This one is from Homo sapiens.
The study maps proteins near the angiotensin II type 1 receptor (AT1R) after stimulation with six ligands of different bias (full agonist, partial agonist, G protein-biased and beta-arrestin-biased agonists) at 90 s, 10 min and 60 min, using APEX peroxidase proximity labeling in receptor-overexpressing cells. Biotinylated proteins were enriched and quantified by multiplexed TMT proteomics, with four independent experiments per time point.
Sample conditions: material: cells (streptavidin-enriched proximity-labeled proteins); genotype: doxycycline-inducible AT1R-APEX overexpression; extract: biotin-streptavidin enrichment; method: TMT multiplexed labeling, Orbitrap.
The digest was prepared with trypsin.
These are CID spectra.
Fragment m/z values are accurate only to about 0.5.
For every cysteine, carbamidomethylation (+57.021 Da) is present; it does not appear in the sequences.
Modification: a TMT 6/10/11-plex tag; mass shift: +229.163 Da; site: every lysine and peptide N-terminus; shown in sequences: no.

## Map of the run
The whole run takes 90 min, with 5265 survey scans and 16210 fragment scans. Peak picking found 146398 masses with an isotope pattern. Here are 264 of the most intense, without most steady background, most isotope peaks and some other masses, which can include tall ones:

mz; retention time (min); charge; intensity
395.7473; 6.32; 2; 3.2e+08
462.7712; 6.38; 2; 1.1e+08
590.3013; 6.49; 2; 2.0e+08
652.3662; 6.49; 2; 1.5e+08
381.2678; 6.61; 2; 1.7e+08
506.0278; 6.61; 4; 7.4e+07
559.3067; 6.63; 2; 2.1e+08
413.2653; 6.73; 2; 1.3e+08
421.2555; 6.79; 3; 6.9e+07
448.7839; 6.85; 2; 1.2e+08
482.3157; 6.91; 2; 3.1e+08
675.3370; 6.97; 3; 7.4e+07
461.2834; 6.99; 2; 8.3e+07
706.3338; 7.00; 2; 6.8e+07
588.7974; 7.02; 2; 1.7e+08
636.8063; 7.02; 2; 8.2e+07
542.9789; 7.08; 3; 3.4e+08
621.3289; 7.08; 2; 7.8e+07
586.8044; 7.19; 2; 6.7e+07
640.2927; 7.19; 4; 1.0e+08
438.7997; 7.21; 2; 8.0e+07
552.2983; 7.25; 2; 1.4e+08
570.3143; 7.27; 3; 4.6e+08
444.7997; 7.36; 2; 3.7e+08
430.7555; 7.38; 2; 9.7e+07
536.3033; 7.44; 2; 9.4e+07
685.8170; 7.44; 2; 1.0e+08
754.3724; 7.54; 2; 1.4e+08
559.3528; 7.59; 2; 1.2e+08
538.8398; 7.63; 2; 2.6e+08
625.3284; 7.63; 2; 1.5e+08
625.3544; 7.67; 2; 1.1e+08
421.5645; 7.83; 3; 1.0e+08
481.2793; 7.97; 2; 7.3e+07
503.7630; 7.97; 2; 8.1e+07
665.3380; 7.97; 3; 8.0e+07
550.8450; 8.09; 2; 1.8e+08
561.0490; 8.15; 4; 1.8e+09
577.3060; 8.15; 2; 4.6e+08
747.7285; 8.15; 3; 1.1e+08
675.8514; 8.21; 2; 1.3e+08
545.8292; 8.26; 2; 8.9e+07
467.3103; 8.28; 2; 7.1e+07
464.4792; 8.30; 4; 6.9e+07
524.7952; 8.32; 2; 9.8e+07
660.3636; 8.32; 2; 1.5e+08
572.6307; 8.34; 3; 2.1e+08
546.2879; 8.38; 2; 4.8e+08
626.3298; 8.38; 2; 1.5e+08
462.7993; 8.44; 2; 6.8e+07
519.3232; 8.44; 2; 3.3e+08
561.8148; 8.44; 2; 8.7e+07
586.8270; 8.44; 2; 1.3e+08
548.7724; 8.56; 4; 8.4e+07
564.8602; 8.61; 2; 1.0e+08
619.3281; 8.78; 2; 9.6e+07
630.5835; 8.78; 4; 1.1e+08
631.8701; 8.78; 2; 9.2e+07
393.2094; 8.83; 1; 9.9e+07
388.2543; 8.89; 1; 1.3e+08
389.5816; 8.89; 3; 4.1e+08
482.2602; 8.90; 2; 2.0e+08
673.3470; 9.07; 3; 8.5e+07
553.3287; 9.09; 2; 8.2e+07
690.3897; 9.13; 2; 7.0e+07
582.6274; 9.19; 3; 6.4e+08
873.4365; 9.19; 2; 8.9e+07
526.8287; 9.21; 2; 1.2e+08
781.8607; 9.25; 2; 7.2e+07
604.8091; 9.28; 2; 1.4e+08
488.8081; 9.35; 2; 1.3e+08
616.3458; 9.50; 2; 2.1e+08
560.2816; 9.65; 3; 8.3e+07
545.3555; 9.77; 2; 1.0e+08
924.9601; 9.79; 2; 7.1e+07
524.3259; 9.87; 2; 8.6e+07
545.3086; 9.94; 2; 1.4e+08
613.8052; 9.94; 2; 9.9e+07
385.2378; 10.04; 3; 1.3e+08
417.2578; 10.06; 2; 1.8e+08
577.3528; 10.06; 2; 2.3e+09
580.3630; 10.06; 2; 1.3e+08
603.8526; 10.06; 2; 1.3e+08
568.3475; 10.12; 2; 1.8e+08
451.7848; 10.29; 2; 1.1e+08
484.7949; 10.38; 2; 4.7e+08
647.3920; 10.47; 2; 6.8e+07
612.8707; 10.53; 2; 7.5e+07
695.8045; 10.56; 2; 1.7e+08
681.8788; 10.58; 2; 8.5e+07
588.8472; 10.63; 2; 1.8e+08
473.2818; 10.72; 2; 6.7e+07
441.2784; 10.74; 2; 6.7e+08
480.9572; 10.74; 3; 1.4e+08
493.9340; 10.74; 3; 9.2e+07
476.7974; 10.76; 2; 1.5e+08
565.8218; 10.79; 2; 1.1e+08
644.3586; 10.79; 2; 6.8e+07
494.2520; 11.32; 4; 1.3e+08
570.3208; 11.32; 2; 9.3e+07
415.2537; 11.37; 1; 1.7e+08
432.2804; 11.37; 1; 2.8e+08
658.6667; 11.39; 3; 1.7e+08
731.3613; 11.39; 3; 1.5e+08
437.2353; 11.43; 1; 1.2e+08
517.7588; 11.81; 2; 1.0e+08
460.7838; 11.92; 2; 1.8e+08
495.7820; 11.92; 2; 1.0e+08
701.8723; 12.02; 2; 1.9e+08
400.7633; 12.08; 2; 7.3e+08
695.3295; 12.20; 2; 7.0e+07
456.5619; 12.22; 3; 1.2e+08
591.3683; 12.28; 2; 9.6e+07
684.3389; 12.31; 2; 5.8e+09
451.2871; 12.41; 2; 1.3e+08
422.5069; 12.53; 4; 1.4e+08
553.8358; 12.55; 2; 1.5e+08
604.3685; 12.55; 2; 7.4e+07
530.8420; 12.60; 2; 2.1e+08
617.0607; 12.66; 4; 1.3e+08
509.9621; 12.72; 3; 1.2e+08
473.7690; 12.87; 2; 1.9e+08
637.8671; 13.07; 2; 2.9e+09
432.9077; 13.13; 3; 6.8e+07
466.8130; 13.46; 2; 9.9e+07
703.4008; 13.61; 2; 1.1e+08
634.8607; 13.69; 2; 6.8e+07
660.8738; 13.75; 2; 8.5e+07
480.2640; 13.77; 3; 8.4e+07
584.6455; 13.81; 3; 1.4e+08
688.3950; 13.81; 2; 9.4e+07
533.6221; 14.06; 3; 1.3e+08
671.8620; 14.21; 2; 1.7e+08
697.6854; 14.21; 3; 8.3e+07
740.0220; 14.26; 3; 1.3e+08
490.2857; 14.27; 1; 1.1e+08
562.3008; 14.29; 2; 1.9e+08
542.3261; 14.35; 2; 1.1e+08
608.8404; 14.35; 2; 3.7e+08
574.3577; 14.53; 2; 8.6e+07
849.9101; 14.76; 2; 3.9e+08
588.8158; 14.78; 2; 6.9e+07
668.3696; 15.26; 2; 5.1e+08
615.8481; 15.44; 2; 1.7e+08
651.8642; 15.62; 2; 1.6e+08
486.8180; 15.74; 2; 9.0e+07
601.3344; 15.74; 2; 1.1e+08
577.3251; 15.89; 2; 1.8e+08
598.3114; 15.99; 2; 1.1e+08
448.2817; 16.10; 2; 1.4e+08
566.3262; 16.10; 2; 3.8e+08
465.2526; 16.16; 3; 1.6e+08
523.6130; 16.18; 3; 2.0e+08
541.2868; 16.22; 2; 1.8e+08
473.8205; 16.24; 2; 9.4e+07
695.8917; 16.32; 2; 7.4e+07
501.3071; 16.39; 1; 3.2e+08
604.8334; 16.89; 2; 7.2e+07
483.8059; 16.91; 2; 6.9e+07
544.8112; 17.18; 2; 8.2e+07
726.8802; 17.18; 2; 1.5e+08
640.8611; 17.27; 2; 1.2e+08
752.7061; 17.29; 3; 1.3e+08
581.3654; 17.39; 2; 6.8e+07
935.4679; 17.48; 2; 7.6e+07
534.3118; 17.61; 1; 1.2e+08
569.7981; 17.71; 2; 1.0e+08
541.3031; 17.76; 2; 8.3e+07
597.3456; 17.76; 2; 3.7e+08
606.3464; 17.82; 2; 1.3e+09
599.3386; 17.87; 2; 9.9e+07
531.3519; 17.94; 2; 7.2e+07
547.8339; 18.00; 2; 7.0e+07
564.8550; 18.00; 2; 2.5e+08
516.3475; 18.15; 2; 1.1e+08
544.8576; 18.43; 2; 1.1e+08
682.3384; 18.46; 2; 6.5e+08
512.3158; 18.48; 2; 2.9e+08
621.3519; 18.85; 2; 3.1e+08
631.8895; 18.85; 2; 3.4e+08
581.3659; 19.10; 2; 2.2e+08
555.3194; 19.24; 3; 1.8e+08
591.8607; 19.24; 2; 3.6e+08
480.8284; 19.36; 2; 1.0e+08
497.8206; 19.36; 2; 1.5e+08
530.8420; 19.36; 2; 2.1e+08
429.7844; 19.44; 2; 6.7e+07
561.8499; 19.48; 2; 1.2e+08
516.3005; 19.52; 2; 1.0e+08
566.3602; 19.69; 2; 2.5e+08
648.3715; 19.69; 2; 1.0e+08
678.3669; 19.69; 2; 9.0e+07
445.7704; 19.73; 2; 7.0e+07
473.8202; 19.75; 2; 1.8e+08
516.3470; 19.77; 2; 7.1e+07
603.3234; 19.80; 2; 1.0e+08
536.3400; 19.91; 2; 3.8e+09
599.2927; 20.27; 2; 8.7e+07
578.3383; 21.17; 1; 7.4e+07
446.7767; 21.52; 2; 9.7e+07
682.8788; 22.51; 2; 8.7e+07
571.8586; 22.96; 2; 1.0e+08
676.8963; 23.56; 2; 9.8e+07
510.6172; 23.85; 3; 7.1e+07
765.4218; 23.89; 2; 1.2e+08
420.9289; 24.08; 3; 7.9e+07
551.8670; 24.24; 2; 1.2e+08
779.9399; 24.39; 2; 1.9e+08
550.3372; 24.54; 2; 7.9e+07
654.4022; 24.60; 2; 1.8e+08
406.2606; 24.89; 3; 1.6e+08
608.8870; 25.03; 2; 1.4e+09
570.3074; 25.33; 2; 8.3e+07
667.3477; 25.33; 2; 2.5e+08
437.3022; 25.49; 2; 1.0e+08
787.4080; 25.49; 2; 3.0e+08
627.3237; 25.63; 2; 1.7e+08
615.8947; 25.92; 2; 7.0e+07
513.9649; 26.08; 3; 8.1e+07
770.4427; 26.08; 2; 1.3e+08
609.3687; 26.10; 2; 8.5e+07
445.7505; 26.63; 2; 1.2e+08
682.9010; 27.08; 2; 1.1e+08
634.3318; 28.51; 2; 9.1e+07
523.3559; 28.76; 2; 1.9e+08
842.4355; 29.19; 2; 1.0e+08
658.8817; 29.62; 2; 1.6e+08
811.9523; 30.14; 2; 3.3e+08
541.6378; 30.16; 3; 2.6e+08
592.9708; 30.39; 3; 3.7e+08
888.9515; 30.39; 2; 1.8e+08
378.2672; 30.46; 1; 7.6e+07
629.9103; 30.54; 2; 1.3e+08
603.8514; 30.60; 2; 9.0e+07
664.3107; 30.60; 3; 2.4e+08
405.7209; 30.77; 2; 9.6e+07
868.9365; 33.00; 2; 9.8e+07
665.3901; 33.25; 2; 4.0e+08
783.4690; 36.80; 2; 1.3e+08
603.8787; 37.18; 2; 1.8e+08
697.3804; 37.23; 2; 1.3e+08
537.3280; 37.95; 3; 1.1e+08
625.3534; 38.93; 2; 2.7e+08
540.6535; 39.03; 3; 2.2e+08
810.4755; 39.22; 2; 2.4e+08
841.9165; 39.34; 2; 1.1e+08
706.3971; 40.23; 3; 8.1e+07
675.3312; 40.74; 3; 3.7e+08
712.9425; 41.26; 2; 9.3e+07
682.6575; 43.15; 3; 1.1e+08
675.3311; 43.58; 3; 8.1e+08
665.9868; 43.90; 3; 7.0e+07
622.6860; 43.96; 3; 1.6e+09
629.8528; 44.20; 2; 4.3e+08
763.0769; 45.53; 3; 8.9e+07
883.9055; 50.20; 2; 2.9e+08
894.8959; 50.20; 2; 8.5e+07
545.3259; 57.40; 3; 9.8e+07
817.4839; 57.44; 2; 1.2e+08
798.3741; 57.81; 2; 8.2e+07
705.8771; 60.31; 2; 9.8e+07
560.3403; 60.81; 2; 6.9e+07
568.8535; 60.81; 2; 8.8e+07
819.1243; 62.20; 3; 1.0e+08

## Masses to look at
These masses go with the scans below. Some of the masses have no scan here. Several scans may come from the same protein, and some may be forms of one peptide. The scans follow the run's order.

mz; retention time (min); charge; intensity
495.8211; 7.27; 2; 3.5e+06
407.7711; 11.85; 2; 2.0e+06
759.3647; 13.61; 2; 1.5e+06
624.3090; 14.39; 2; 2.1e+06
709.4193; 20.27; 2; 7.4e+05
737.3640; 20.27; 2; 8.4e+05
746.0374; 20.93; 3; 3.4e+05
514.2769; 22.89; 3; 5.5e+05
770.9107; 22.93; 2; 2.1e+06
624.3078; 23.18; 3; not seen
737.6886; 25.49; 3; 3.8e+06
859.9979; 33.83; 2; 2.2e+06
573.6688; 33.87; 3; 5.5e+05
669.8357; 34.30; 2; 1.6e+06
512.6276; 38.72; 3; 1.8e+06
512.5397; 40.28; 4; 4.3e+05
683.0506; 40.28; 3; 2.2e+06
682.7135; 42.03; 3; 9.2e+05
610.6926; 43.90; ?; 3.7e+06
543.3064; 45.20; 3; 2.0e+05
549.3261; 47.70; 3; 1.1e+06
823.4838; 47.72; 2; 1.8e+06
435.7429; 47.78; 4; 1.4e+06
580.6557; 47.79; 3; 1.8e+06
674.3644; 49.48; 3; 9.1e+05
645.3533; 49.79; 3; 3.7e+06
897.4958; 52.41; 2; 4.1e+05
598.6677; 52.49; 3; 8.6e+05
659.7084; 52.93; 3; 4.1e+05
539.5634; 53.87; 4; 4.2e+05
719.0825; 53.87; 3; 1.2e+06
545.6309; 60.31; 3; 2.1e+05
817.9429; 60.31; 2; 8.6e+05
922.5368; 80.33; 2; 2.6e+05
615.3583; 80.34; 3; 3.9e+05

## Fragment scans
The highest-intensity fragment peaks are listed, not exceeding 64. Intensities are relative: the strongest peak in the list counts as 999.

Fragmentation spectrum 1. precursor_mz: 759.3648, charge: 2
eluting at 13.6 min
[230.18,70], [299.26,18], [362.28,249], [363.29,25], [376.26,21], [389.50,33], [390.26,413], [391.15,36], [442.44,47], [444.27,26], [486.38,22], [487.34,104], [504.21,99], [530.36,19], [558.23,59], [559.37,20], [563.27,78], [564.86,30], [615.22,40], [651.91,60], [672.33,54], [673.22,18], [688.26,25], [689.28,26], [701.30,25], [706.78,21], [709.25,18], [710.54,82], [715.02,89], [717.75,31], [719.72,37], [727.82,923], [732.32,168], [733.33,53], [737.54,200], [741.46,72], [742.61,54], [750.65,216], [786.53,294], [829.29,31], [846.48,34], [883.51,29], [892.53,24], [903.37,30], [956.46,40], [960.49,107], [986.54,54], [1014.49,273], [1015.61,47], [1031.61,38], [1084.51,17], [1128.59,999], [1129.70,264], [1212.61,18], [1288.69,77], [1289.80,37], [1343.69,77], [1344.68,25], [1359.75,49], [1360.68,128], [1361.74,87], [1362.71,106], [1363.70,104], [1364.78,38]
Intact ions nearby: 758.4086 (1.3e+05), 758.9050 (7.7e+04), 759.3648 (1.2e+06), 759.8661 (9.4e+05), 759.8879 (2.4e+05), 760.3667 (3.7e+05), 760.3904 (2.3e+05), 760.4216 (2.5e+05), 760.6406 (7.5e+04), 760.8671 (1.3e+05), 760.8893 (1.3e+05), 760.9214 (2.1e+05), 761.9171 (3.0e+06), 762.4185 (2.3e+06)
Marked peaks:
1128.59 y11+
390.26 b1+
786.53 b6+
1014.49 b8+
1129.70 y11+ isotope
362.28 a1+
750.65 precursor-H2O++
732.32 y6+
960.49 y9+
487.34 b2+
504.21 y4+
1343.69 b11+
558.23 b3+
986.54 a8+
672.33 b5+
733.33 y6+ isotope
1015.61 b8+ isotope
615.22 b4+
1031.61 y10+
391.15 b1+ isotope
846.48 y7+
564.86 y11++
883.51 b7+
1344.68 b11+ isotope
486.38 y4-H2O+
559.37 b3+ isotope
530.36 a3+
673.22 b5+ isotope
1212.61 b10+
Rank 1: CPAGGNPMPTMR
How sure: 99%

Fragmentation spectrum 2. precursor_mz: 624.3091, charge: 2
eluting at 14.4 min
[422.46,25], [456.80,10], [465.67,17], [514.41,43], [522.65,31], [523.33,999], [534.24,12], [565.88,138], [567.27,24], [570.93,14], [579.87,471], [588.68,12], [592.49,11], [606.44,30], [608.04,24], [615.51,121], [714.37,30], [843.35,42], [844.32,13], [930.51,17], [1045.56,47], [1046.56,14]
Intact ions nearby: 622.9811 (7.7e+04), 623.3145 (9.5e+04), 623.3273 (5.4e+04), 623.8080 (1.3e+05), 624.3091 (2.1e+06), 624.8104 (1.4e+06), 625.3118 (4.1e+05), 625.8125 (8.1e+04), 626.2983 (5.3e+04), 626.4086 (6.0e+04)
Marked peaks:
523.33 b7++
579.87 b8++
615.51 precursor-H2O++
1045.56 b7+
843.35 b5+
714.37 b4+
422.46 b5++
567.27 b3+
930.51 b6+
1046.56 b7+ isotope
844.32 b5+ isotope
Rank 1: HEAFESDLA
How sure: 99%

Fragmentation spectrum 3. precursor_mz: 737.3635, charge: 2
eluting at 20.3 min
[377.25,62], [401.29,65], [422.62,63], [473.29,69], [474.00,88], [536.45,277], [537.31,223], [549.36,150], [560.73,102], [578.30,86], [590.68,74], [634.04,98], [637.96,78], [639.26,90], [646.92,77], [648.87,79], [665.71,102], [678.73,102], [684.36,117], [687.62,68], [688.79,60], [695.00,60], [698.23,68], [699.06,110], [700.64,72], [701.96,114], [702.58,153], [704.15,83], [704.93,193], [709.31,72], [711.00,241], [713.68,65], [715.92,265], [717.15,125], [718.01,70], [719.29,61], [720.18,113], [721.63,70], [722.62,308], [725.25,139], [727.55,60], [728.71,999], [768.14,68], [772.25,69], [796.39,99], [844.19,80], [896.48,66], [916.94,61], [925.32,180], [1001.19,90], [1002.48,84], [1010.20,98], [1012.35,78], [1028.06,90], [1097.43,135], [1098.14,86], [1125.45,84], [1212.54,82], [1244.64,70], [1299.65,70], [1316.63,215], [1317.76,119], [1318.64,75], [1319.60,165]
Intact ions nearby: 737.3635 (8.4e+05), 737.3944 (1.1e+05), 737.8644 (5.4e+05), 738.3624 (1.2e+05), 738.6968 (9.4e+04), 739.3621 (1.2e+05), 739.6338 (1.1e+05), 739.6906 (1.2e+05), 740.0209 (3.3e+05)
Marked peaks:
728.71 precursor-H2O++
925.32 b6+
549.36 y5+
1097.43 y10+
796.39 b5+
578.30 b3+
1125.45 b8+
1212.54 b9+
1012.35 b7+
1299.65 b10+
896.48 y8+
377.25 b1+
Rank 1: FSNSMESLSSR
How sure: 99%

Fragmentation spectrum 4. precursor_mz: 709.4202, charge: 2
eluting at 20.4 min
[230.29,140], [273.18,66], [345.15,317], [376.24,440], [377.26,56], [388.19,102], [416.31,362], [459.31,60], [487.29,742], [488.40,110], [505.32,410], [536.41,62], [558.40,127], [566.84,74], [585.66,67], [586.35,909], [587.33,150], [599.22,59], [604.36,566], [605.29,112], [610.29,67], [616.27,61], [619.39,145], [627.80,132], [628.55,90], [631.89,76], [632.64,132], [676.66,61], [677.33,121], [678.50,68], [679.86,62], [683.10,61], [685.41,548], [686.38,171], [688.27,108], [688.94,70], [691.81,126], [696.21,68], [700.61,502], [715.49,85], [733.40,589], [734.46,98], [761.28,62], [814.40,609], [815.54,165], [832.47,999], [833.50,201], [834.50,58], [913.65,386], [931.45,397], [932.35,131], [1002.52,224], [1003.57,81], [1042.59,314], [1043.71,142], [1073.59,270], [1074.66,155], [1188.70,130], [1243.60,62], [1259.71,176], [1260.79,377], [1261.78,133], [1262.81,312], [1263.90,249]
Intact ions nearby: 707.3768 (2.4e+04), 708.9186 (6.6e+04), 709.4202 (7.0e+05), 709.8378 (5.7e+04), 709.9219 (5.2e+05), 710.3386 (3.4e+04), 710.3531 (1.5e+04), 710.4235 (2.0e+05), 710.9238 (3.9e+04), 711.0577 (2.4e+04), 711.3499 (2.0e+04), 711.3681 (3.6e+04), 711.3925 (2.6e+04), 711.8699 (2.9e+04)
Marked peaks:
832.47 y5+
586.35 b4+
487.29 b3+
814.40 b6+
733.40 y4+
604.36 y3+
685.41 b5+
700.61 precursor-H2O++
376.24 y1+
505.32 y2+
931.45 y6+
416.31 b2+
345.15 b1+
1042.59 b8+
1073.59 y8+
1002.52 y7+
833.50 y5+ isotope
686.38 b5+ isotope
815.54 b6+ isotope
1074.66 y8+ isotope
1043.71 b8+ isotope
932.35 y6+ isotope
605.29 y3+ isotope
488.40 b3+ isotope
388.19 a2+
734.46 y4+ isotope
1003.57 y7+ isotope
459.31 a3+
377.26 y1+ isotope
Rank 1: DAAVVEVEK
How sure: 99%

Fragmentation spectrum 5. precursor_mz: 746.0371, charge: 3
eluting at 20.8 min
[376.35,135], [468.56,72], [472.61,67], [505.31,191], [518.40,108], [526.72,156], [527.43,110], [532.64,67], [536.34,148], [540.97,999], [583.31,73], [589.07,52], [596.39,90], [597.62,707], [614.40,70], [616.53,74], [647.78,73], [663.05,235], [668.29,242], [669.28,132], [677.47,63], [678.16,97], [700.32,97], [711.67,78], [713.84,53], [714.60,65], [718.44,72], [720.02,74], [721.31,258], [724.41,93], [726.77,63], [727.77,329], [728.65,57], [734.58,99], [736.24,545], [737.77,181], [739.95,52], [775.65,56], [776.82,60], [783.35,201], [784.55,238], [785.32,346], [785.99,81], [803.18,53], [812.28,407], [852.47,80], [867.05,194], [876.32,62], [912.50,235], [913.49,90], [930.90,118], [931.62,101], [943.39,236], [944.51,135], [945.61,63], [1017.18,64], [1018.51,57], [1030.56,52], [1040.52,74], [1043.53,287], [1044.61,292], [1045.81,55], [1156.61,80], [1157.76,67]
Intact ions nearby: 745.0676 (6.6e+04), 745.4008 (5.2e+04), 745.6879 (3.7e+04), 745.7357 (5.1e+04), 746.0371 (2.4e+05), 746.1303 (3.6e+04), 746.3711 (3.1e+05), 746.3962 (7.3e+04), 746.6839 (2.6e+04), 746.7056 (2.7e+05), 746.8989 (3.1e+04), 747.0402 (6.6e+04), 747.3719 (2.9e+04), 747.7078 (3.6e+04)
Marked peaks:
540.97 b7++
597.62 b8++
785.32 b11++
727.77 b10++
1043.53 y6+
668.29 y3+
943.39 b6+
663.05 b9++
912.50 y5+
783.35 y4+
505.31 y2+
376.35 y1+
944.51 b6+ isotope
669.28 y3+ isotope
930.90 b13++
700.32 b4+
913.49 y5+ isotope
1156.61 y7+
1157.76 y7+ isotope
Rank 1: VNQENEHLMEDYEK
How sure: 99%

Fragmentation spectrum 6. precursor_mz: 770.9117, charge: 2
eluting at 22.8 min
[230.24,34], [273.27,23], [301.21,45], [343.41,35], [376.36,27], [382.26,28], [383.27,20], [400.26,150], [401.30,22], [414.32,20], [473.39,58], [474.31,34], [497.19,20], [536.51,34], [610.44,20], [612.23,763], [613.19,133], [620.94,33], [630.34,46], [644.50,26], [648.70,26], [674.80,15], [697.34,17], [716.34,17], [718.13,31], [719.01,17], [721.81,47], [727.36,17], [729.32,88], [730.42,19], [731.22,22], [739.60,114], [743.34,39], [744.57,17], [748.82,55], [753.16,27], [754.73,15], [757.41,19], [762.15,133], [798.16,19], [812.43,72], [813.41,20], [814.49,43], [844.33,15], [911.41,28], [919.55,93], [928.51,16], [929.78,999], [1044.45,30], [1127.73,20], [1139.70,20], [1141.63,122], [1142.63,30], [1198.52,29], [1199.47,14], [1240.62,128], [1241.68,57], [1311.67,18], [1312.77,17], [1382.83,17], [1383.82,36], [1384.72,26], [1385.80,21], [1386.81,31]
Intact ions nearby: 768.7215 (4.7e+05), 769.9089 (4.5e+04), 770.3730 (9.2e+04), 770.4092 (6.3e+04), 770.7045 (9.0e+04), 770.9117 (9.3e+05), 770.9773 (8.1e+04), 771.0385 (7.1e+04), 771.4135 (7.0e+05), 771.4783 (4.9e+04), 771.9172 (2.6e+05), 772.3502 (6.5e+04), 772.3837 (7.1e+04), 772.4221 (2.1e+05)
Marked peaks:
929.78 b7+
612.23 y5+
400.26 y3+
762.15 precursor-H2O++
613.19 y5+ isotope
1141.63 b9+
473.39 a3+
630.34 b4+
814.49 b6+
743.34 b5+
343.41 b1+
1142.63 b9+ isotope
1198.52 y11+
382.26 y3-H2O+
401.30 y3+ isotope
414.32 b2+
1199.47 y11+ isotope
Rank 1: LASELADPDQPR
How sure: 99%

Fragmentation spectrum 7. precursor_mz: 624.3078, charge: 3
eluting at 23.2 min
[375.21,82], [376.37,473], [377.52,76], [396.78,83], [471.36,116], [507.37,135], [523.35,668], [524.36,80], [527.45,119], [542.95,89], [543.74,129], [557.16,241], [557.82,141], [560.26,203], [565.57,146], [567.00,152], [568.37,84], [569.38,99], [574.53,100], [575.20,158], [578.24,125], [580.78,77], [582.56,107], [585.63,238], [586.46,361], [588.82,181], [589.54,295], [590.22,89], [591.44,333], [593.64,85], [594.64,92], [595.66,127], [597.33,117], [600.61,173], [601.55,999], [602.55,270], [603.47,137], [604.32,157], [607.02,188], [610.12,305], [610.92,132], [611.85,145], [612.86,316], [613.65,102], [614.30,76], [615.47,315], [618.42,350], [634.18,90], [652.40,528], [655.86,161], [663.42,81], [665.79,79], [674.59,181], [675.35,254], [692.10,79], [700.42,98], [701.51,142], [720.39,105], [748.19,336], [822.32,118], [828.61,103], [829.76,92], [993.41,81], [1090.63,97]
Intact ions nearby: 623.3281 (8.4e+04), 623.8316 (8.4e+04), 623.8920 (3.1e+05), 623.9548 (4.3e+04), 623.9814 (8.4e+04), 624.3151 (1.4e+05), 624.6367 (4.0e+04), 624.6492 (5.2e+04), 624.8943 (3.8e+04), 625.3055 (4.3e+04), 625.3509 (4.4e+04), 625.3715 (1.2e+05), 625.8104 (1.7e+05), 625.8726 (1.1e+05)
Marked peaks:
601.55 b9-H2O++
523.35 y2+
652.40 y3+
376.37 y1+
618.42 precursor-H2O+++
748.19 b11++
610.12 b9++
604.32 b3+
701.51 b4+
665.79 b10-H2O++
377.52 y1+ isotope
Rank 1: ENMPCGETAEFK
How sure: 90%

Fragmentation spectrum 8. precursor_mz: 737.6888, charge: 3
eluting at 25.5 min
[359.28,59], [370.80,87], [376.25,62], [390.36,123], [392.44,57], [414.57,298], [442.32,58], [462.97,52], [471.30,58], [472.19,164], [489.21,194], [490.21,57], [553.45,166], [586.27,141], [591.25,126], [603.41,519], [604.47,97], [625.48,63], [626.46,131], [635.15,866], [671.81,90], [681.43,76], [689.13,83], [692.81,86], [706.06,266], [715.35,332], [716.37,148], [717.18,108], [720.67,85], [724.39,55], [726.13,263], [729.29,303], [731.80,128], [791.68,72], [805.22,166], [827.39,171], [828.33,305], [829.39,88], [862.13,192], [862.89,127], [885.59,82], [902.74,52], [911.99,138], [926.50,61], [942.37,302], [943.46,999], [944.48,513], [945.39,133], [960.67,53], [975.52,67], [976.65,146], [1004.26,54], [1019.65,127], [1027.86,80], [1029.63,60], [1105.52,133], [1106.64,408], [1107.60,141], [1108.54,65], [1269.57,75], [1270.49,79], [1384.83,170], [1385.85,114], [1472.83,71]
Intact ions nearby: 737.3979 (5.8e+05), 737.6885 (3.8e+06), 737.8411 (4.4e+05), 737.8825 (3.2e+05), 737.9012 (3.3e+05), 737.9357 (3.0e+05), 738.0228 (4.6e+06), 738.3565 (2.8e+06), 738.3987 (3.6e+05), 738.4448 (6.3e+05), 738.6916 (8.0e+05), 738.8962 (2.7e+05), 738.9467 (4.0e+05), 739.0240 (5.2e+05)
Marked peaks:
943.46 b6+
635.15 b8++ or y10++
603.41 y5+
944.48 b6+ isotope
1106.64 b7+
715.35 b4+
828.33 b5+
942.37 y8+
489.21 y4+
862.13 b12++
827.39 y7+
553.45 y9++
716.37 b4+ isotope
1107.60 b7+ isotope
586.27 b3+
1105.52 y9+
626.46 b8-H2O++ or y10-NH3++
731.80 precursor-H2O+++
604.47 y5+ isotope
829.39 b5+ isotope
370.80 y6++
1269.57 b8+
926.50 b6-NH3+
359.28 b1+
471.30 y4-H2O+
490.21 y4+ isotope
Rank 1: ELNELDYYDSHNVNTR
How sure: 99%

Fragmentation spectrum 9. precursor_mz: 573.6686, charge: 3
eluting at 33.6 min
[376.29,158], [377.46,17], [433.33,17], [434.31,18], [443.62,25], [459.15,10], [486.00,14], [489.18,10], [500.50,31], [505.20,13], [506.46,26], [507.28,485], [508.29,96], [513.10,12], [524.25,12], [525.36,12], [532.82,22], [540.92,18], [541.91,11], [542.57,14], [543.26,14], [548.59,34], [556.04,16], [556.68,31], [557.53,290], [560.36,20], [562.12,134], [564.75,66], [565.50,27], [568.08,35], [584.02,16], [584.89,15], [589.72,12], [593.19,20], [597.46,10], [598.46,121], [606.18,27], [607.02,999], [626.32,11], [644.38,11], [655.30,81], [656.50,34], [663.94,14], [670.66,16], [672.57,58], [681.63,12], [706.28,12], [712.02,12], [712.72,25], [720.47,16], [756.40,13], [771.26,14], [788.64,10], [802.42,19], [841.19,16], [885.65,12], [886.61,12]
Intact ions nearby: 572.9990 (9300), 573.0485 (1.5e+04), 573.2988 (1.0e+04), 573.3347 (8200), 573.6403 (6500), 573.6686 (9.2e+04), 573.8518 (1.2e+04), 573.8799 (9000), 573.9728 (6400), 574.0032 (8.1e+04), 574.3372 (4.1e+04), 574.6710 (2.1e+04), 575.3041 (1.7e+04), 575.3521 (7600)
Marked peaks:
607.02 b9++
507.28 y2+
557.53 b8++
376.29 y1+
508.29 y2+ isotope
655.30 b4+
672.57 b10++
500.50 b7++
606.18 y3+
532.82 y7++
377.46 y1+ isotope
Rank 1: NVLVTENNVMK
How sure: 99%

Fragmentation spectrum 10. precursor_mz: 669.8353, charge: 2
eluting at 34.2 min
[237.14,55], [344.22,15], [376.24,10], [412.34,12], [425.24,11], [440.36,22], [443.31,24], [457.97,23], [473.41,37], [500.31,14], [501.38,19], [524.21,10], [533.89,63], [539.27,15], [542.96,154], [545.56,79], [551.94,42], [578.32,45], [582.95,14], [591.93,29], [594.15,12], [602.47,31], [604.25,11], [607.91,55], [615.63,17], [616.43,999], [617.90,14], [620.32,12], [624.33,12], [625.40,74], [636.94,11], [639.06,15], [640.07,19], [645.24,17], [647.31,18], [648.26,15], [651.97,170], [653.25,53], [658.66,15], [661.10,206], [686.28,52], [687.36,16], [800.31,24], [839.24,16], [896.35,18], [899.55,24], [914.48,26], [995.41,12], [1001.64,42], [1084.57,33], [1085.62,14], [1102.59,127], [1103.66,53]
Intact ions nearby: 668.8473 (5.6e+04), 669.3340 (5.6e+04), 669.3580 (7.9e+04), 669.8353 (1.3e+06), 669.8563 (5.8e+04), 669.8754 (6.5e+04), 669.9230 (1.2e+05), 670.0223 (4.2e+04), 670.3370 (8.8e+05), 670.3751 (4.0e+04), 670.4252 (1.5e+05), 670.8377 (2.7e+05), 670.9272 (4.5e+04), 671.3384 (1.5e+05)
Marked peaks:
661.10 precursor-H2O++
1102.59 b8+
237.14 y2+
1103.66 b8+ isotope
653.25 y6+
686.28 b4+
1001.64 b7+
1084.57 b8-H2O+
914.48 b6+
443.31 b2+
800.31 b5+
687.36 b4+ isotope
Rank 1: NVGWNNSTFA
How sure: 99%

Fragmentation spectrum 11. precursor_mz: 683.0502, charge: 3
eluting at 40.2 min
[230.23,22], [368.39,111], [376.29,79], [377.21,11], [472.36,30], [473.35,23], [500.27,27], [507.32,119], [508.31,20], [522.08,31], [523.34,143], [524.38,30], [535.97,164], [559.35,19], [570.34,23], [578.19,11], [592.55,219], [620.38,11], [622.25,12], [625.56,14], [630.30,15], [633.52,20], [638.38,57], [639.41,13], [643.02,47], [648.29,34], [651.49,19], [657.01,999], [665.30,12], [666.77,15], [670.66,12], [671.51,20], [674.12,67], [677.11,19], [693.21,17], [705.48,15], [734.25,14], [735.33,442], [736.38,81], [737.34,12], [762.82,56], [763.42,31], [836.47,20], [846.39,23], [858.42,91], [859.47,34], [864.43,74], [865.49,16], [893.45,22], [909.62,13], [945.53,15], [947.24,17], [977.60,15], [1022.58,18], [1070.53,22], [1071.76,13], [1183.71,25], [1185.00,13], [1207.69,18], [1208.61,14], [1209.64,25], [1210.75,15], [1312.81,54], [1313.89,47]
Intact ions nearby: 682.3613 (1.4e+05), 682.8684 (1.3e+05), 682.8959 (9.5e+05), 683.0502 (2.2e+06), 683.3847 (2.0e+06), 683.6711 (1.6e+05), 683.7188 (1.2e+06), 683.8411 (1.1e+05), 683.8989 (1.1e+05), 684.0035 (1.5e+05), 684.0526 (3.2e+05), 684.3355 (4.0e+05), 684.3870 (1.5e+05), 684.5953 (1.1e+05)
Marked peaks:
657.01 b10++
735.33 y4+
592.55 b9++
535.97 b8++
523.34 y2+
368.39 y4++
736.38 y4+ isotope
376.29 y1+
864.43 y5+
638.38 y3+
762.82 b12++
1312.81 b10+
1313.89 b10+ isotope
524.38 y2+ isotope
500.27 b7++
1183.71 b9+
846.39 y5-H2O+
1070.53 b8+
836.47 b13++
865.49 y5+ isotope
639.41 y3+ isotope
377.21 y1+ isotope
Rank 1: PRPAFSNALEPDFK
How sure: 99%

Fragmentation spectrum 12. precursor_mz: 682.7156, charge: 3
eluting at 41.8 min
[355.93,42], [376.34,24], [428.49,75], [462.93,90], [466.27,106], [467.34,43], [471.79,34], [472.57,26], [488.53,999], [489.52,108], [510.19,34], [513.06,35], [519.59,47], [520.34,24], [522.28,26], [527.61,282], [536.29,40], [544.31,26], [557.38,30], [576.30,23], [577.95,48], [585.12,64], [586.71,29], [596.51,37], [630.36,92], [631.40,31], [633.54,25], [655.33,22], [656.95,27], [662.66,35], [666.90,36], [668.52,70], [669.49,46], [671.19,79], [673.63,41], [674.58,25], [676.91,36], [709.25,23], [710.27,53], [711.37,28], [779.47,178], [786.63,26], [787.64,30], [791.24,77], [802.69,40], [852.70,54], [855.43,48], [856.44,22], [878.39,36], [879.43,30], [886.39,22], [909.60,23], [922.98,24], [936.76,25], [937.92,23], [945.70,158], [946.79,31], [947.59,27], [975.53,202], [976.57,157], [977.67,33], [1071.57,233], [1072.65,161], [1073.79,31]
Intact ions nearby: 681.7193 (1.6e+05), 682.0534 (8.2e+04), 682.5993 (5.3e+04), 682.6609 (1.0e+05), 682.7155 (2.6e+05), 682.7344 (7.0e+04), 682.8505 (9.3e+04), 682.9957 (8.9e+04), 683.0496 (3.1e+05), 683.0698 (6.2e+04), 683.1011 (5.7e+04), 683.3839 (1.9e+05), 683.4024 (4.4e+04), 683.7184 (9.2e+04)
Marked peaks:
488.53 y9++
1071.57 b8+
975.53 y9+
1072.65 b8+ isotope
976.57 y9+ isotope
466.27 y4+
630.36 b4+
855.43 b6+
467.34 y4+ isotope
878.39 y8+
631.40 b4+ isotope
856.44 b6+ isotope
Rank 1: LVTSPQSEPPAPFPPPR
How sure: 99%

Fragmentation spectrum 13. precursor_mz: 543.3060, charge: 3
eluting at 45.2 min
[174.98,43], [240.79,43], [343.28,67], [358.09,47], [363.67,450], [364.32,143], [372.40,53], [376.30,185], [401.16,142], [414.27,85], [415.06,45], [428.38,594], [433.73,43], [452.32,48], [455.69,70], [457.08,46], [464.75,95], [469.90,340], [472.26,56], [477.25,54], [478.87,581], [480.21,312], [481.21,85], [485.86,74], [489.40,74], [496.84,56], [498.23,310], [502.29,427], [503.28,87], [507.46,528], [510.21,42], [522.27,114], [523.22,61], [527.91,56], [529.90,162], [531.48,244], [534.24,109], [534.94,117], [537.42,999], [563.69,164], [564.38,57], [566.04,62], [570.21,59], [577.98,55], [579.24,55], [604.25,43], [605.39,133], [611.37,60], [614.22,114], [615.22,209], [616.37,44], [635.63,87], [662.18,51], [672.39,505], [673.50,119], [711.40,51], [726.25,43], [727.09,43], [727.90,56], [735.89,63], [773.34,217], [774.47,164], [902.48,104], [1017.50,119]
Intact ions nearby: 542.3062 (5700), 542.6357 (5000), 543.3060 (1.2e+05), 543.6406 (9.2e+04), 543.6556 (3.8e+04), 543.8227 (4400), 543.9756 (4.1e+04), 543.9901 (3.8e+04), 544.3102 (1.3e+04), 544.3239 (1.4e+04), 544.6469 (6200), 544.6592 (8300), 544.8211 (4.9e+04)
Marked peaks:
537.42 precursor-H2O+++
428.38 b5++
478.87 b6++
507.46 b7++
672.39 y6+
363.67 b4++
502.29 y4+
469.90 b6-H2O++
480.21 b2+
498.23 b7-H2O++
773.34 y7+
615.22 y5+
563.69 b8++
401.16 y3+
605.39 b9-H2O++
1017.50 y9+
673.50 y6+ isotope
614.22 b9++
902.48 y8+
503.28 y4+ isotope
481.21 b2+ isotope
343.28 b1+
611.37 b3+
616.37 y5+ isotope
726.25 b4+
174.98 y1+
Rank 1: IHMDETGLTILR
How sure: 99%

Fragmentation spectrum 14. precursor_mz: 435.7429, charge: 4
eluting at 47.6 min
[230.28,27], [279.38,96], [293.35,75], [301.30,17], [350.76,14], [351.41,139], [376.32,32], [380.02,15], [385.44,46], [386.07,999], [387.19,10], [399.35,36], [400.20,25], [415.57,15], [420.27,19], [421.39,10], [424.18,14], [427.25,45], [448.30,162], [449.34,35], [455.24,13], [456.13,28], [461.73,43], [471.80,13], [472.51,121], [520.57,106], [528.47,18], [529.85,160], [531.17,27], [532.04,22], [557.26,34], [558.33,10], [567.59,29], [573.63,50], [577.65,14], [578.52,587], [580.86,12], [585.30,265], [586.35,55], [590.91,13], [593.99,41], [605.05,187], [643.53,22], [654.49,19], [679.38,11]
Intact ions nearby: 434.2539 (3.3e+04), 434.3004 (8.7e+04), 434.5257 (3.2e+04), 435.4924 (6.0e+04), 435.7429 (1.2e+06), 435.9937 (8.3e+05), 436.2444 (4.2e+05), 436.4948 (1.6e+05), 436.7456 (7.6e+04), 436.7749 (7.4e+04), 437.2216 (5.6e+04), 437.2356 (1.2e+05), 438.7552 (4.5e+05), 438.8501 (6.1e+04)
Marked peaks:
578.52 y8++
585.30 b3+
605.05 b8++
448.30 b2+
529.85 y7++
472.51 y6++
293.35 b3++
586.35 b3+ isotope
399.35 b5++
449.34 b2+ isotope
557.26 a3+
376.32 y1+
Rank 1: AFHPDLEFVGK with a sodium ion in place of a proton (+21.982 Da); the site is not settled
How sure: 90%

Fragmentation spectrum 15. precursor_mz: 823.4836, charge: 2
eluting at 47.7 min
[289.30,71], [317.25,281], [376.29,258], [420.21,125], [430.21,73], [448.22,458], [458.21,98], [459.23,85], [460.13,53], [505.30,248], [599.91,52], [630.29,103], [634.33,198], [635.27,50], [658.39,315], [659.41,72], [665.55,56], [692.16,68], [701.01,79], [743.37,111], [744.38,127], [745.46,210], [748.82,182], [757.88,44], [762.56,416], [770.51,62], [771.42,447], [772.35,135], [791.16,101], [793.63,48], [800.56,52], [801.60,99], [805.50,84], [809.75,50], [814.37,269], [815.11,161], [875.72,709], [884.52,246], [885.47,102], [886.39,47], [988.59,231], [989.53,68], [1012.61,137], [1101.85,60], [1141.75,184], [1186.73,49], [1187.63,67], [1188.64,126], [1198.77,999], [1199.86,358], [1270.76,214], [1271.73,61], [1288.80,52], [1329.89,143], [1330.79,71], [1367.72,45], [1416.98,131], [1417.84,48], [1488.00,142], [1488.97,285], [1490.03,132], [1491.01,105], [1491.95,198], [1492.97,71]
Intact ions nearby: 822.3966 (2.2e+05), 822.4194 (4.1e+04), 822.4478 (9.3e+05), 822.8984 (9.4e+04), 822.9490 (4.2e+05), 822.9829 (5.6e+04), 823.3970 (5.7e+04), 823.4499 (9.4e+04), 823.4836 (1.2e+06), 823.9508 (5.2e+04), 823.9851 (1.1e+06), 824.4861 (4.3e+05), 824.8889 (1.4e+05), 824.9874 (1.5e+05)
Marked peaks:
1198.77 y8+
875.72 y5+
448.22 b2+
771.42 b5+
762.56 y4+
1199.86 y8+ isotope
658.39 b4+
317.25 b1+
814.37 precursor-H2O++
376.29 y1+
505.30 y2+
884.52 b6+
988.59 y6+
1270.76 b9+
745.46 y4-NH3+
634.33 y3+
1141.75 b8+
1329.89 y9+
1012.61 b7+
772.35 b5+ isotope
744.38 y4-H2O+
420.21 a2+
885.47 b6+ isotope
430.21 b2-H2O+
659.41 b4+ isotope
289.30 a1+
1330.79 y9+ isotope
989.53 y6+ isotope
1271.73 b9+ isotope
665.55 y9++
599.91 y8++
635.27 y3+ isotope
Rank 1: SMPLILQEEK
How sure: 99%

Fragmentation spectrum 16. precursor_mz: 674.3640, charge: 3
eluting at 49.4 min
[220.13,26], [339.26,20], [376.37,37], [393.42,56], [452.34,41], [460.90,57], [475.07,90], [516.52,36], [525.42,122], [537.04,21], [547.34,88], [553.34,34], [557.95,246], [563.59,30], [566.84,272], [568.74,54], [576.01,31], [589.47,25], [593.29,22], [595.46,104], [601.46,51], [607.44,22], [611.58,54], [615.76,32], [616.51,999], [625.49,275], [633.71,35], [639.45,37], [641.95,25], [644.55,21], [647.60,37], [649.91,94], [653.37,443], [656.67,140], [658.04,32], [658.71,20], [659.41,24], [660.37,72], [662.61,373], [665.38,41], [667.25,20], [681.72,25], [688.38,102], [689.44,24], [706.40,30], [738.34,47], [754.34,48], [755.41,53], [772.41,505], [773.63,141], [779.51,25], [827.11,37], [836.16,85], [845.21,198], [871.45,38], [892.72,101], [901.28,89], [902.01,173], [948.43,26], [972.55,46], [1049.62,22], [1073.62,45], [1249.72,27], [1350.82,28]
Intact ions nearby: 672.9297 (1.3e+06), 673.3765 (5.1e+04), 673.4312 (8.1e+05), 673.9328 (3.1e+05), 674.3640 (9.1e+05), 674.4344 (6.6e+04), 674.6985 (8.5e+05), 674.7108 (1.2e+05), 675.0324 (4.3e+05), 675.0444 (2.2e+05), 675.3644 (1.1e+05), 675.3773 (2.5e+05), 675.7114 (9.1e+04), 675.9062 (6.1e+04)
Marked peaks:
616.51 b10-H2O++
772.41 y7+
653.37 y6-H2O+
625.49 b10++
566.84 b9-H2O++
845.21 b14++
525.42 b8++
688.38 b5+
892.72 b15-H2O++
475.07 b7++
901.28 b15++
836.16 b14-H2O++
755.41 y7-NH3+
754.34 y7-H2O+
972.55 y9+
1073.62 y10+
871.45 y8+
576.01 b9++
1350.82 b11+
1249.72 b10+
948.43 b7+
220.13 y2+
689.44 b5+ isotope
1049.62 b8+
Rank 1: LSGSNPYTTVTPQIINS
How sure: 90%

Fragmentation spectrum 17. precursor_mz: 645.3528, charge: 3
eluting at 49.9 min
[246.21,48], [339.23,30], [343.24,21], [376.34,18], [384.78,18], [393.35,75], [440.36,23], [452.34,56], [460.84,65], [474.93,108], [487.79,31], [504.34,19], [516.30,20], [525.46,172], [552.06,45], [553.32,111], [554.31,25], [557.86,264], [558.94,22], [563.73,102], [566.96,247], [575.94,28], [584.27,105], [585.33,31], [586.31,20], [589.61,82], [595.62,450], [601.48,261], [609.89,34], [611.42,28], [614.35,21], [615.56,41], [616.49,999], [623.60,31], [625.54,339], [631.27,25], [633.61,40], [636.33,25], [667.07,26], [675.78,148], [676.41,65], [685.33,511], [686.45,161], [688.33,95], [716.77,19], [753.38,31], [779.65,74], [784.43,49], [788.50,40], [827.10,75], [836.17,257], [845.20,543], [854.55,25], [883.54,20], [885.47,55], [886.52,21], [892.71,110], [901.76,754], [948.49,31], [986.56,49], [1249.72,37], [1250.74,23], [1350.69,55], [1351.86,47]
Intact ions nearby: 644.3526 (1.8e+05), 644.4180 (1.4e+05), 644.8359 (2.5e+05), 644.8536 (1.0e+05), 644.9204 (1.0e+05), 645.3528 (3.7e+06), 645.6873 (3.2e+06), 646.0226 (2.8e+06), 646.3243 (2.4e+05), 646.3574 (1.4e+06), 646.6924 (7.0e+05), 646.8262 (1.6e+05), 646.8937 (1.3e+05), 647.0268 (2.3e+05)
Compared with scan 16, the neutral mass is about 87.03 Da lighter. Shared peaks include that scan's b7++, b8++, b9++, b10+, b10++, b11+, b14++ and b15++. Shifted by that mass: that scan's y7+ to 685.33 (y6+ here), y8+ to 784.43 (y7+ here), y9+ to 885.47 (y8+ here), y10+ to 986.56 (y9+ here).
Marked peaks:
616.49 b10-H2O++
901.76 b15++
845.20 b14++
685.33 y6+
625.54 b10++
836.17 b14-H2O++
566.96 b9-H2O++
525.46 b8++
686.45 y6+ isotope
675.78 b11++
892.71 b15-H2O++
474.93 b7++
584.27 y5+
688.33 b5+
1350.69 b11+
885.47 y8+
986.56 y9+
784.43 y7+
246.21 y2+
1351.86 b11+ isotope
788.50 b13++
1249.72 b10+
585.33 y5+ isotope
948.49 b7+
575.94 b9++
1250.74 b10+ isotope
886.52 y8+ isotope
343.24 b1+
Rank 1: LSGSNPYTTVTPQIIN
How sure: 90%

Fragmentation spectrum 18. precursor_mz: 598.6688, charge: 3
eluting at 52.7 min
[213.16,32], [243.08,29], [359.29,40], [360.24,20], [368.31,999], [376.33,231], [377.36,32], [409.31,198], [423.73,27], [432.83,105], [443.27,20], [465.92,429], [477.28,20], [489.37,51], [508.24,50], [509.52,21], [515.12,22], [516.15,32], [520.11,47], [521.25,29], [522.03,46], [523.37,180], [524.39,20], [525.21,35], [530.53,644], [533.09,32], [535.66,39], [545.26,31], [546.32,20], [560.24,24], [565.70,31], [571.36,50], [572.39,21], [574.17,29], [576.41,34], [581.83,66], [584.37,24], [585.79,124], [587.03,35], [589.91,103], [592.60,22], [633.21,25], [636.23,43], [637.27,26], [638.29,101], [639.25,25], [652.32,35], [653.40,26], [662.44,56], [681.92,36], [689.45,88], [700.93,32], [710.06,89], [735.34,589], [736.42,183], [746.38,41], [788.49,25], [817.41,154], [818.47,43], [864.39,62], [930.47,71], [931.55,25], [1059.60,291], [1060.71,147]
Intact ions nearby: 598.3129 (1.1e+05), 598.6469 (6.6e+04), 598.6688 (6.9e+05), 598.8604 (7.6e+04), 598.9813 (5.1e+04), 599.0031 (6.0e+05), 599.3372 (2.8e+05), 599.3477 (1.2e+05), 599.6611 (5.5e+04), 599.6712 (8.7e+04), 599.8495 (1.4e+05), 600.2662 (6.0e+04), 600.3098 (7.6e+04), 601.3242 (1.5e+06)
Relative to scan 11, this peptide measures about 253.14 Da lighter. The peaks in common include that scan's y1+, y2+, y3+, y4+, y4++ and y5+. Moved by the same mass, divided by the ion's charge: scan 11's b8+ to 817.41 (b6+ here), b8++ to 409.31 (b6++ here), b9+ to 930.47 (b7+ here), b9++ to 465.92 (b7++ here), b10+ to 1059.60 (b8+ here).
Marked peaks:
368.31 y4++
530.53 b8++
735.34 y4+
465.92 b7++
1059.60 b8+
376.33 y1+
409.31 b6++
736.42 y4+ isotope
523.37 y2+
817.41 b6+
1060.71 b8+ isotope
432.83 y5++
638.29 y3+
710.06 b11++
930.47 b7+
581.83 y8++
864.39 y5+
489.37 y6++
818.47 b6+ isotope
746.38 b5+
377.36 y1+ isotope
545.26 b3+
931.55 b7+ isotope
639.25 y3+ isotope
524.39 y2+ isotope
Rank 1: PAFSNALEPDFK
How sure: 99%

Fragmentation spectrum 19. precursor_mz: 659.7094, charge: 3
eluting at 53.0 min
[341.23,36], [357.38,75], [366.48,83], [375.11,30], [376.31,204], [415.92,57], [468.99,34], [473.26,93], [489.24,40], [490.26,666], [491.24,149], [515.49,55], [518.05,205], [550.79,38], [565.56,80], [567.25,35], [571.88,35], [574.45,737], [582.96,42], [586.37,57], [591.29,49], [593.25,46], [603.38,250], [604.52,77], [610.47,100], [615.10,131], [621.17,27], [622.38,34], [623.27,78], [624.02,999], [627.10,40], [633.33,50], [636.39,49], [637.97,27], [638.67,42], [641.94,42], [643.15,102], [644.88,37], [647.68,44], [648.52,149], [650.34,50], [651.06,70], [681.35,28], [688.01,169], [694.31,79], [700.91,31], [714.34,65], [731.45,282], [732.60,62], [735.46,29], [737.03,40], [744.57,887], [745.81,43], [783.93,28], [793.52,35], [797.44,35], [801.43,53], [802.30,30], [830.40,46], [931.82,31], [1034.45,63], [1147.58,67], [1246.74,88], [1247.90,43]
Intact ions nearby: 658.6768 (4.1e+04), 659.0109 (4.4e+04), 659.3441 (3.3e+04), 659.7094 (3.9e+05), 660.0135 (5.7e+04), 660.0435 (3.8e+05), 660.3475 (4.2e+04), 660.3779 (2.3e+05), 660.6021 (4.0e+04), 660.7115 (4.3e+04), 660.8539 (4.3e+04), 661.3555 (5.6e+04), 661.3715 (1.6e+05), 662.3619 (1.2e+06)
Marked peaks:
624.02 b9++
744.57 b11++
574.45 b8++
490.26 y2+
731.45 y4+
603.38 y3+
518.05 b7++
376.31 y1+
688.01 b10++
491.24 y2+ isotope
615.10 b9-H2O++
473.26 y2-NH3+
1246.74 b9+
366.48 y4++
694.31 b4+
604.52 y3+ isotope
1147.58 b8+
1034.45 b7+
732.60 y4+ isotope
586.37 y3-NH3+
593.25 b3+
1247.90 b9+ isotope
Rank 1: FDTTPNELVQLNK
How sure: 99%

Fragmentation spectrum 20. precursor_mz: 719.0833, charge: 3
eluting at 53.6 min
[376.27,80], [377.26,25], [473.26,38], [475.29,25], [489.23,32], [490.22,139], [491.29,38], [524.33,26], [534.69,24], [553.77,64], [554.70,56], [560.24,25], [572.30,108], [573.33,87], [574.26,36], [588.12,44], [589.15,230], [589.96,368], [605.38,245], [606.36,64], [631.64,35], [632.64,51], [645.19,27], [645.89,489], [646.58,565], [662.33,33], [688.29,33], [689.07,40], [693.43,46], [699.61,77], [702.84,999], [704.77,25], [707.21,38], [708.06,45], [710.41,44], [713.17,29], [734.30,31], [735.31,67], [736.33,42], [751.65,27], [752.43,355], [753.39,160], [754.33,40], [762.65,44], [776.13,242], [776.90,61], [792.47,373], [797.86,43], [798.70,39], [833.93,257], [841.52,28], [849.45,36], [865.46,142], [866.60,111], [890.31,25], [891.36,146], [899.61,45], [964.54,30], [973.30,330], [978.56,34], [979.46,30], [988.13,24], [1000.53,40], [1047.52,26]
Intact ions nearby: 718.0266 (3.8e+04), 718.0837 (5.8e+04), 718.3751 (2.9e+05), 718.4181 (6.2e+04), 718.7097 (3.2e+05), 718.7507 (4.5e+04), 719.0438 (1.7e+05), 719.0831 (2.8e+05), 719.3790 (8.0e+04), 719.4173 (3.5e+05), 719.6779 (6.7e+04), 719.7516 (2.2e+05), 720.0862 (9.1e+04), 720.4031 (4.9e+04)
Marked peaks:
702.84 b10++
645.89 b9++
589.96 y8++
752.43 y4+
833.93 b12++
605.38 y3+
776.13 b11++
753.39 y4+ isotope
865.46 y5+
490.22 y2+
376.27 y1+
553.77 b7++
899.61 y13++
710.41 y10++
491.29 y2+ isotope
473.26 y2-NH3+
849.45 b5+
978.56 y6+
377.26 y1+ isotope
Rank 1: QHQLIQEALIFDNK
How sure: 99%

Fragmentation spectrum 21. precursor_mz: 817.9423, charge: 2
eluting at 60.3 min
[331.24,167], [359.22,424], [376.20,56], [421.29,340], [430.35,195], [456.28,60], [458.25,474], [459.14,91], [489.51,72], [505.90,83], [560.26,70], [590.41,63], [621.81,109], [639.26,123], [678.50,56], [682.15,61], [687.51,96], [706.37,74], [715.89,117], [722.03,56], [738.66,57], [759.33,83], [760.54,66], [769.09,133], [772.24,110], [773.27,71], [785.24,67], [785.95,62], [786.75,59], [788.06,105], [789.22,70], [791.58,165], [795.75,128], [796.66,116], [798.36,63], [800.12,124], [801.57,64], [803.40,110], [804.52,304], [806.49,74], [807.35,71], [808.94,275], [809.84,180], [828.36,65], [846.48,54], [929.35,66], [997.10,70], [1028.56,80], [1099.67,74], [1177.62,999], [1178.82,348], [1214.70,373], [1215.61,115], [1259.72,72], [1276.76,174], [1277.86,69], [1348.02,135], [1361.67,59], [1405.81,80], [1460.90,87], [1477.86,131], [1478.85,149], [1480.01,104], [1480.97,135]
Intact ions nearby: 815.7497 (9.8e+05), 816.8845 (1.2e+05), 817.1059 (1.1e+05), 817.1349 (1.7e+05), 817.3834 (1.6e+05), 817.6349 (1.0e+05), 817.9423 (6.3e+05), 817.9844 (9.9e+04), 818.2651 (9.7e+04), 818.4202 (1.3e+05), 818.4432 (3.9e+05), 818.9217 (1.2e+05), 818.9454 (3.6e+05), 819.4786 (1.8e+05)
Marked peaks:
1177.62 y10+
458.25 b2+
359.22 b1+
1214.70 b9+
1178.82 y10+ isotope
421.29 y3+
808.94 precursor-H2O++
430.35 a2+
1276.76 y11+
331.24 a1+
1215.61 b9+ isotope
459.14 b2+ isotope
1460.90 b11+
1028.56 b7+
706.37 y6+
1099.67 b8+
1259.72 y11-NH3+
1277.86 y11+ isotope
828.36 b5+
590.41 y5-NH3+
1361.67 b10+
Rank 1: EVPCLTVADFVR
How sure: 99%

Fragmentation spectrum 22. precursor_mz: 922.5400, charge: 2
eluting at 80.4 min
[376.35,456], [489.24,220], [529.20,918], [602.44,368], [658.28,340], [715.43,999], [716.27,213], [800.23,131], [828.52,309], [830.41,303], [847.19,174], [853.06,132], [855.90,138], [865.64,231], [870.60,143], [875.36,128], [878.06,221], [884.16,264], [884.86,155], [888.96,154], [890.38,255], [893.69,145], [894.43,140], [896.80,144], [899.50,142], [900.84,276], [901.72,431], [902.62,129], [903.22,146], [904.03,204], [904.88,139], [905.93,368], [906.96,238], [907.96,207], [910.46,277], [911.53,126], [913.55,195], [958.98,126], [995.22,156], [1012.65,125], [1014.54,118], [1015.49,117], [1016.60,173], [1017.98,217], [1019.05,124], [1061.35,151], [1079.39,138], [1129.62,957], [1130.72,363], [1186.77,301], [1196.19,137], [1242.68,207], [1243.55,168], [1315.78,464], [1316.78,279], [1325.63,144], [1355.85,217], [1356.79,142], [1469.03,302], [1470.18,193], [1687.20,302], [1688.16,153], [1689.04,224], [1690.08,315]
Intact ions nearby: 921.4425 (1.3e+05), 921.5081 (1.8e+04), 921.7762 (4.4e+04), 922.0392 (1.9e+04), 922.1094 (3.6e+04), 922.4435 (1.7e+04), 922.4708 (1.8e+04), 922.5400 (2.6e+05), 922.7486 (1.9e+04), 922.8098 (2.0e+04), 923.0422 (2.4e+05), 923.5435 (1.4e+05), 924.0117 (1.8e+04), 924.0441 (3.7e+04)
Marked peaks:
715.43 y4+ or b5+
1129.62 y7+
529.20 b3+
1315.78 y9+
376.35 y1+
602.44 y3+
1130.72 y7+ isotope
658.28 b4+
828.52 b6+
830.41 y5+
1469.03 b11+
1186.77 y8+
1316.78 y9+ isotope
489.24 y2+
1355.85 b10+
1242.68 b9+
913.55 precursor-H2O++
1470.18 b11+ isotope
1016.60 y6+
1243.55 b9+ isotope
1356.79 b10+ isotope
1014.54 b7+
Rank 1: PSDEGLWDILIK
How sure: 90%

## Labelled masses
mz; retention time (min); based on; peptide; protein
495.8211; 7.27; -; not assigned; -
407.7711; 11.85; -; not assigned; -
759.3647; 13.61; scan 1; CPAGGNPMPTMR; FGFR2
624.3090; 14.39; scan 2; HEAFESDLA; ACTN4 (or a close relative)
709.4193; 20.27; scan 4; DAAVVEVEK; SDK2
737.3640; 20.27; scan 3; FSNSMESLSSR; PEAK1
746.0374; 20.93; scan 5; VNQENEHLMEDYEK; ACTN4
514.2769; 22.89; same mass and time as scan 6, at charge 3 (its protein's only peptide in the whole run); LASELADPDQPR; SLC20A2 (rests on one peptide)
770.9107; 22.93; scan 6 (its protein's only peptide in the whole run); LASELADPDQPR; SLC20A2 (rests on one peptide)
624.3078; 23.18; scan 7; ENMPCGETAEFK; OXR1
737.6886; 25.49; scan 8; ELNELDYYDSHNVNTR; ACTN4
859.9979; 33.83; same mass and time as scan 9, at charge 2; NVLVTENNVMK; FGFR2
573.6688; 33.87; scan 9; NVLVTENNVMK; FGFR2
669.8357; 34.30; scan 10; NVGWNNSTFA; MIF
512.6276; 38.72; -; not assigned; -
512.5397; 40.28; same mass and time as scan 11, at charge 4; PRPAFSNALEPDFK; DAG1
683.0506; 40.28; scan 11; PRPAFSNALEPDFK; DAG1
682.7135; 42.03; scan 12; LVTSPQSEPPAPFPPPR; PEAK1
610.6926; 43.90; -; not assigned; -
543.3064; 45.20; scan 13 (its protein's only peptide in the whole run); IHMDETGLTILR; UNC13B (rests on one peptide)
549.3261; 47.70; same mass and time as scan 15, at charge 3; SMPLILQEEK; DAG1
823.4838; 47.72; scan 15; SMPLILQEEK; DAG1
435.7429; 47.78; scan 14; AFHPDLEFVGK + a sodium ion in place of a proton (+21.982 Da) (site open); FADS2
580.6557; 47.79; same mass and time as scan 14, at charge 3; AFHPDLEFVGK with a sodium ion in place of a proton (+21.982 Da); the site is not settled; FADS2
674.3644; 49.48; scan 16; LSGSNPYTTVTPQIINS; ACTN4
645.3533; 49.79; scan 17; LSGSNPYTTVTPQIIN; ACTN4
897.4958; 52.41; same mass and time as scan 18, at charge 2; PAFSNALEPDFK; DAG1
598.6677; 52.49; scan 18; PAFSNALEPDFK; DAG1
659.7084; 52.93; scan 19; FDTTPNELVQLNK; OXR1
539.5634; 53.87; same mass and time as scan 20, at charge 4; QHQLIQEALIFDNK; ACTN4
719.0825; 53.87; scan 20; QHQLIQEALIFDNK; ACTN4
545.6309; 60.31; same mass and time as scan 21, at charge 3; EVPCLTVADFVR; PEAK1
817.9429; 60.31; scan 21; EVPCLTVADFVR; PEAK1
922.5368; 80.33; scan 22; PSDEGLWDILIK; SDK2
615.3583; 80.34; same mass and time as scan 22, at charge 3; PSDEGLWDILIK; SDK2

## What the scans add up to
- Scans 1 and 9: 2 peptides of Fibroblast growth factor receptor 2 (FGFR2, P21802). These scans cover residues 179-190 and 631-641 of its 821 residues.
- Scans 2, 5, 8, 16, 17 and 20: 6 peptides of Alpha-actinin-4 (ACTN4, O43707). These scans cover residues 287-300, 456-464, 479-494, 605-621 and 710-723 of its 911 residues. 1 of the peptides could also come from a close relative.
- Scans 3, 12 and 21: 3 peptides of Inactive tyrosine-protein kinase PEAK1 (PEAK1, Q9H792). These scans cover residues 858-874, 1247-1257 and 1465-1476 of its 1746 residues.
- Scans 4 and 22: 2 peptides of Protein sidekick-2 (SDK2, Q58EX2). These scans cover residues 345-353 and 1863-1874 of its 2172 residues.
- Scans 7 and 19: 2 peptides of Oxidation resistance protein 1 (OXR1, Q8N573). These scans cover residues 116-128 and 467-478 of its 874 residues.
- Scans 11, 15 and 18: 3 peptides of Dystroglycan 1 (DAG1, Q14118). These scans cover residues 688-701 and 814-823 of its 895 residues.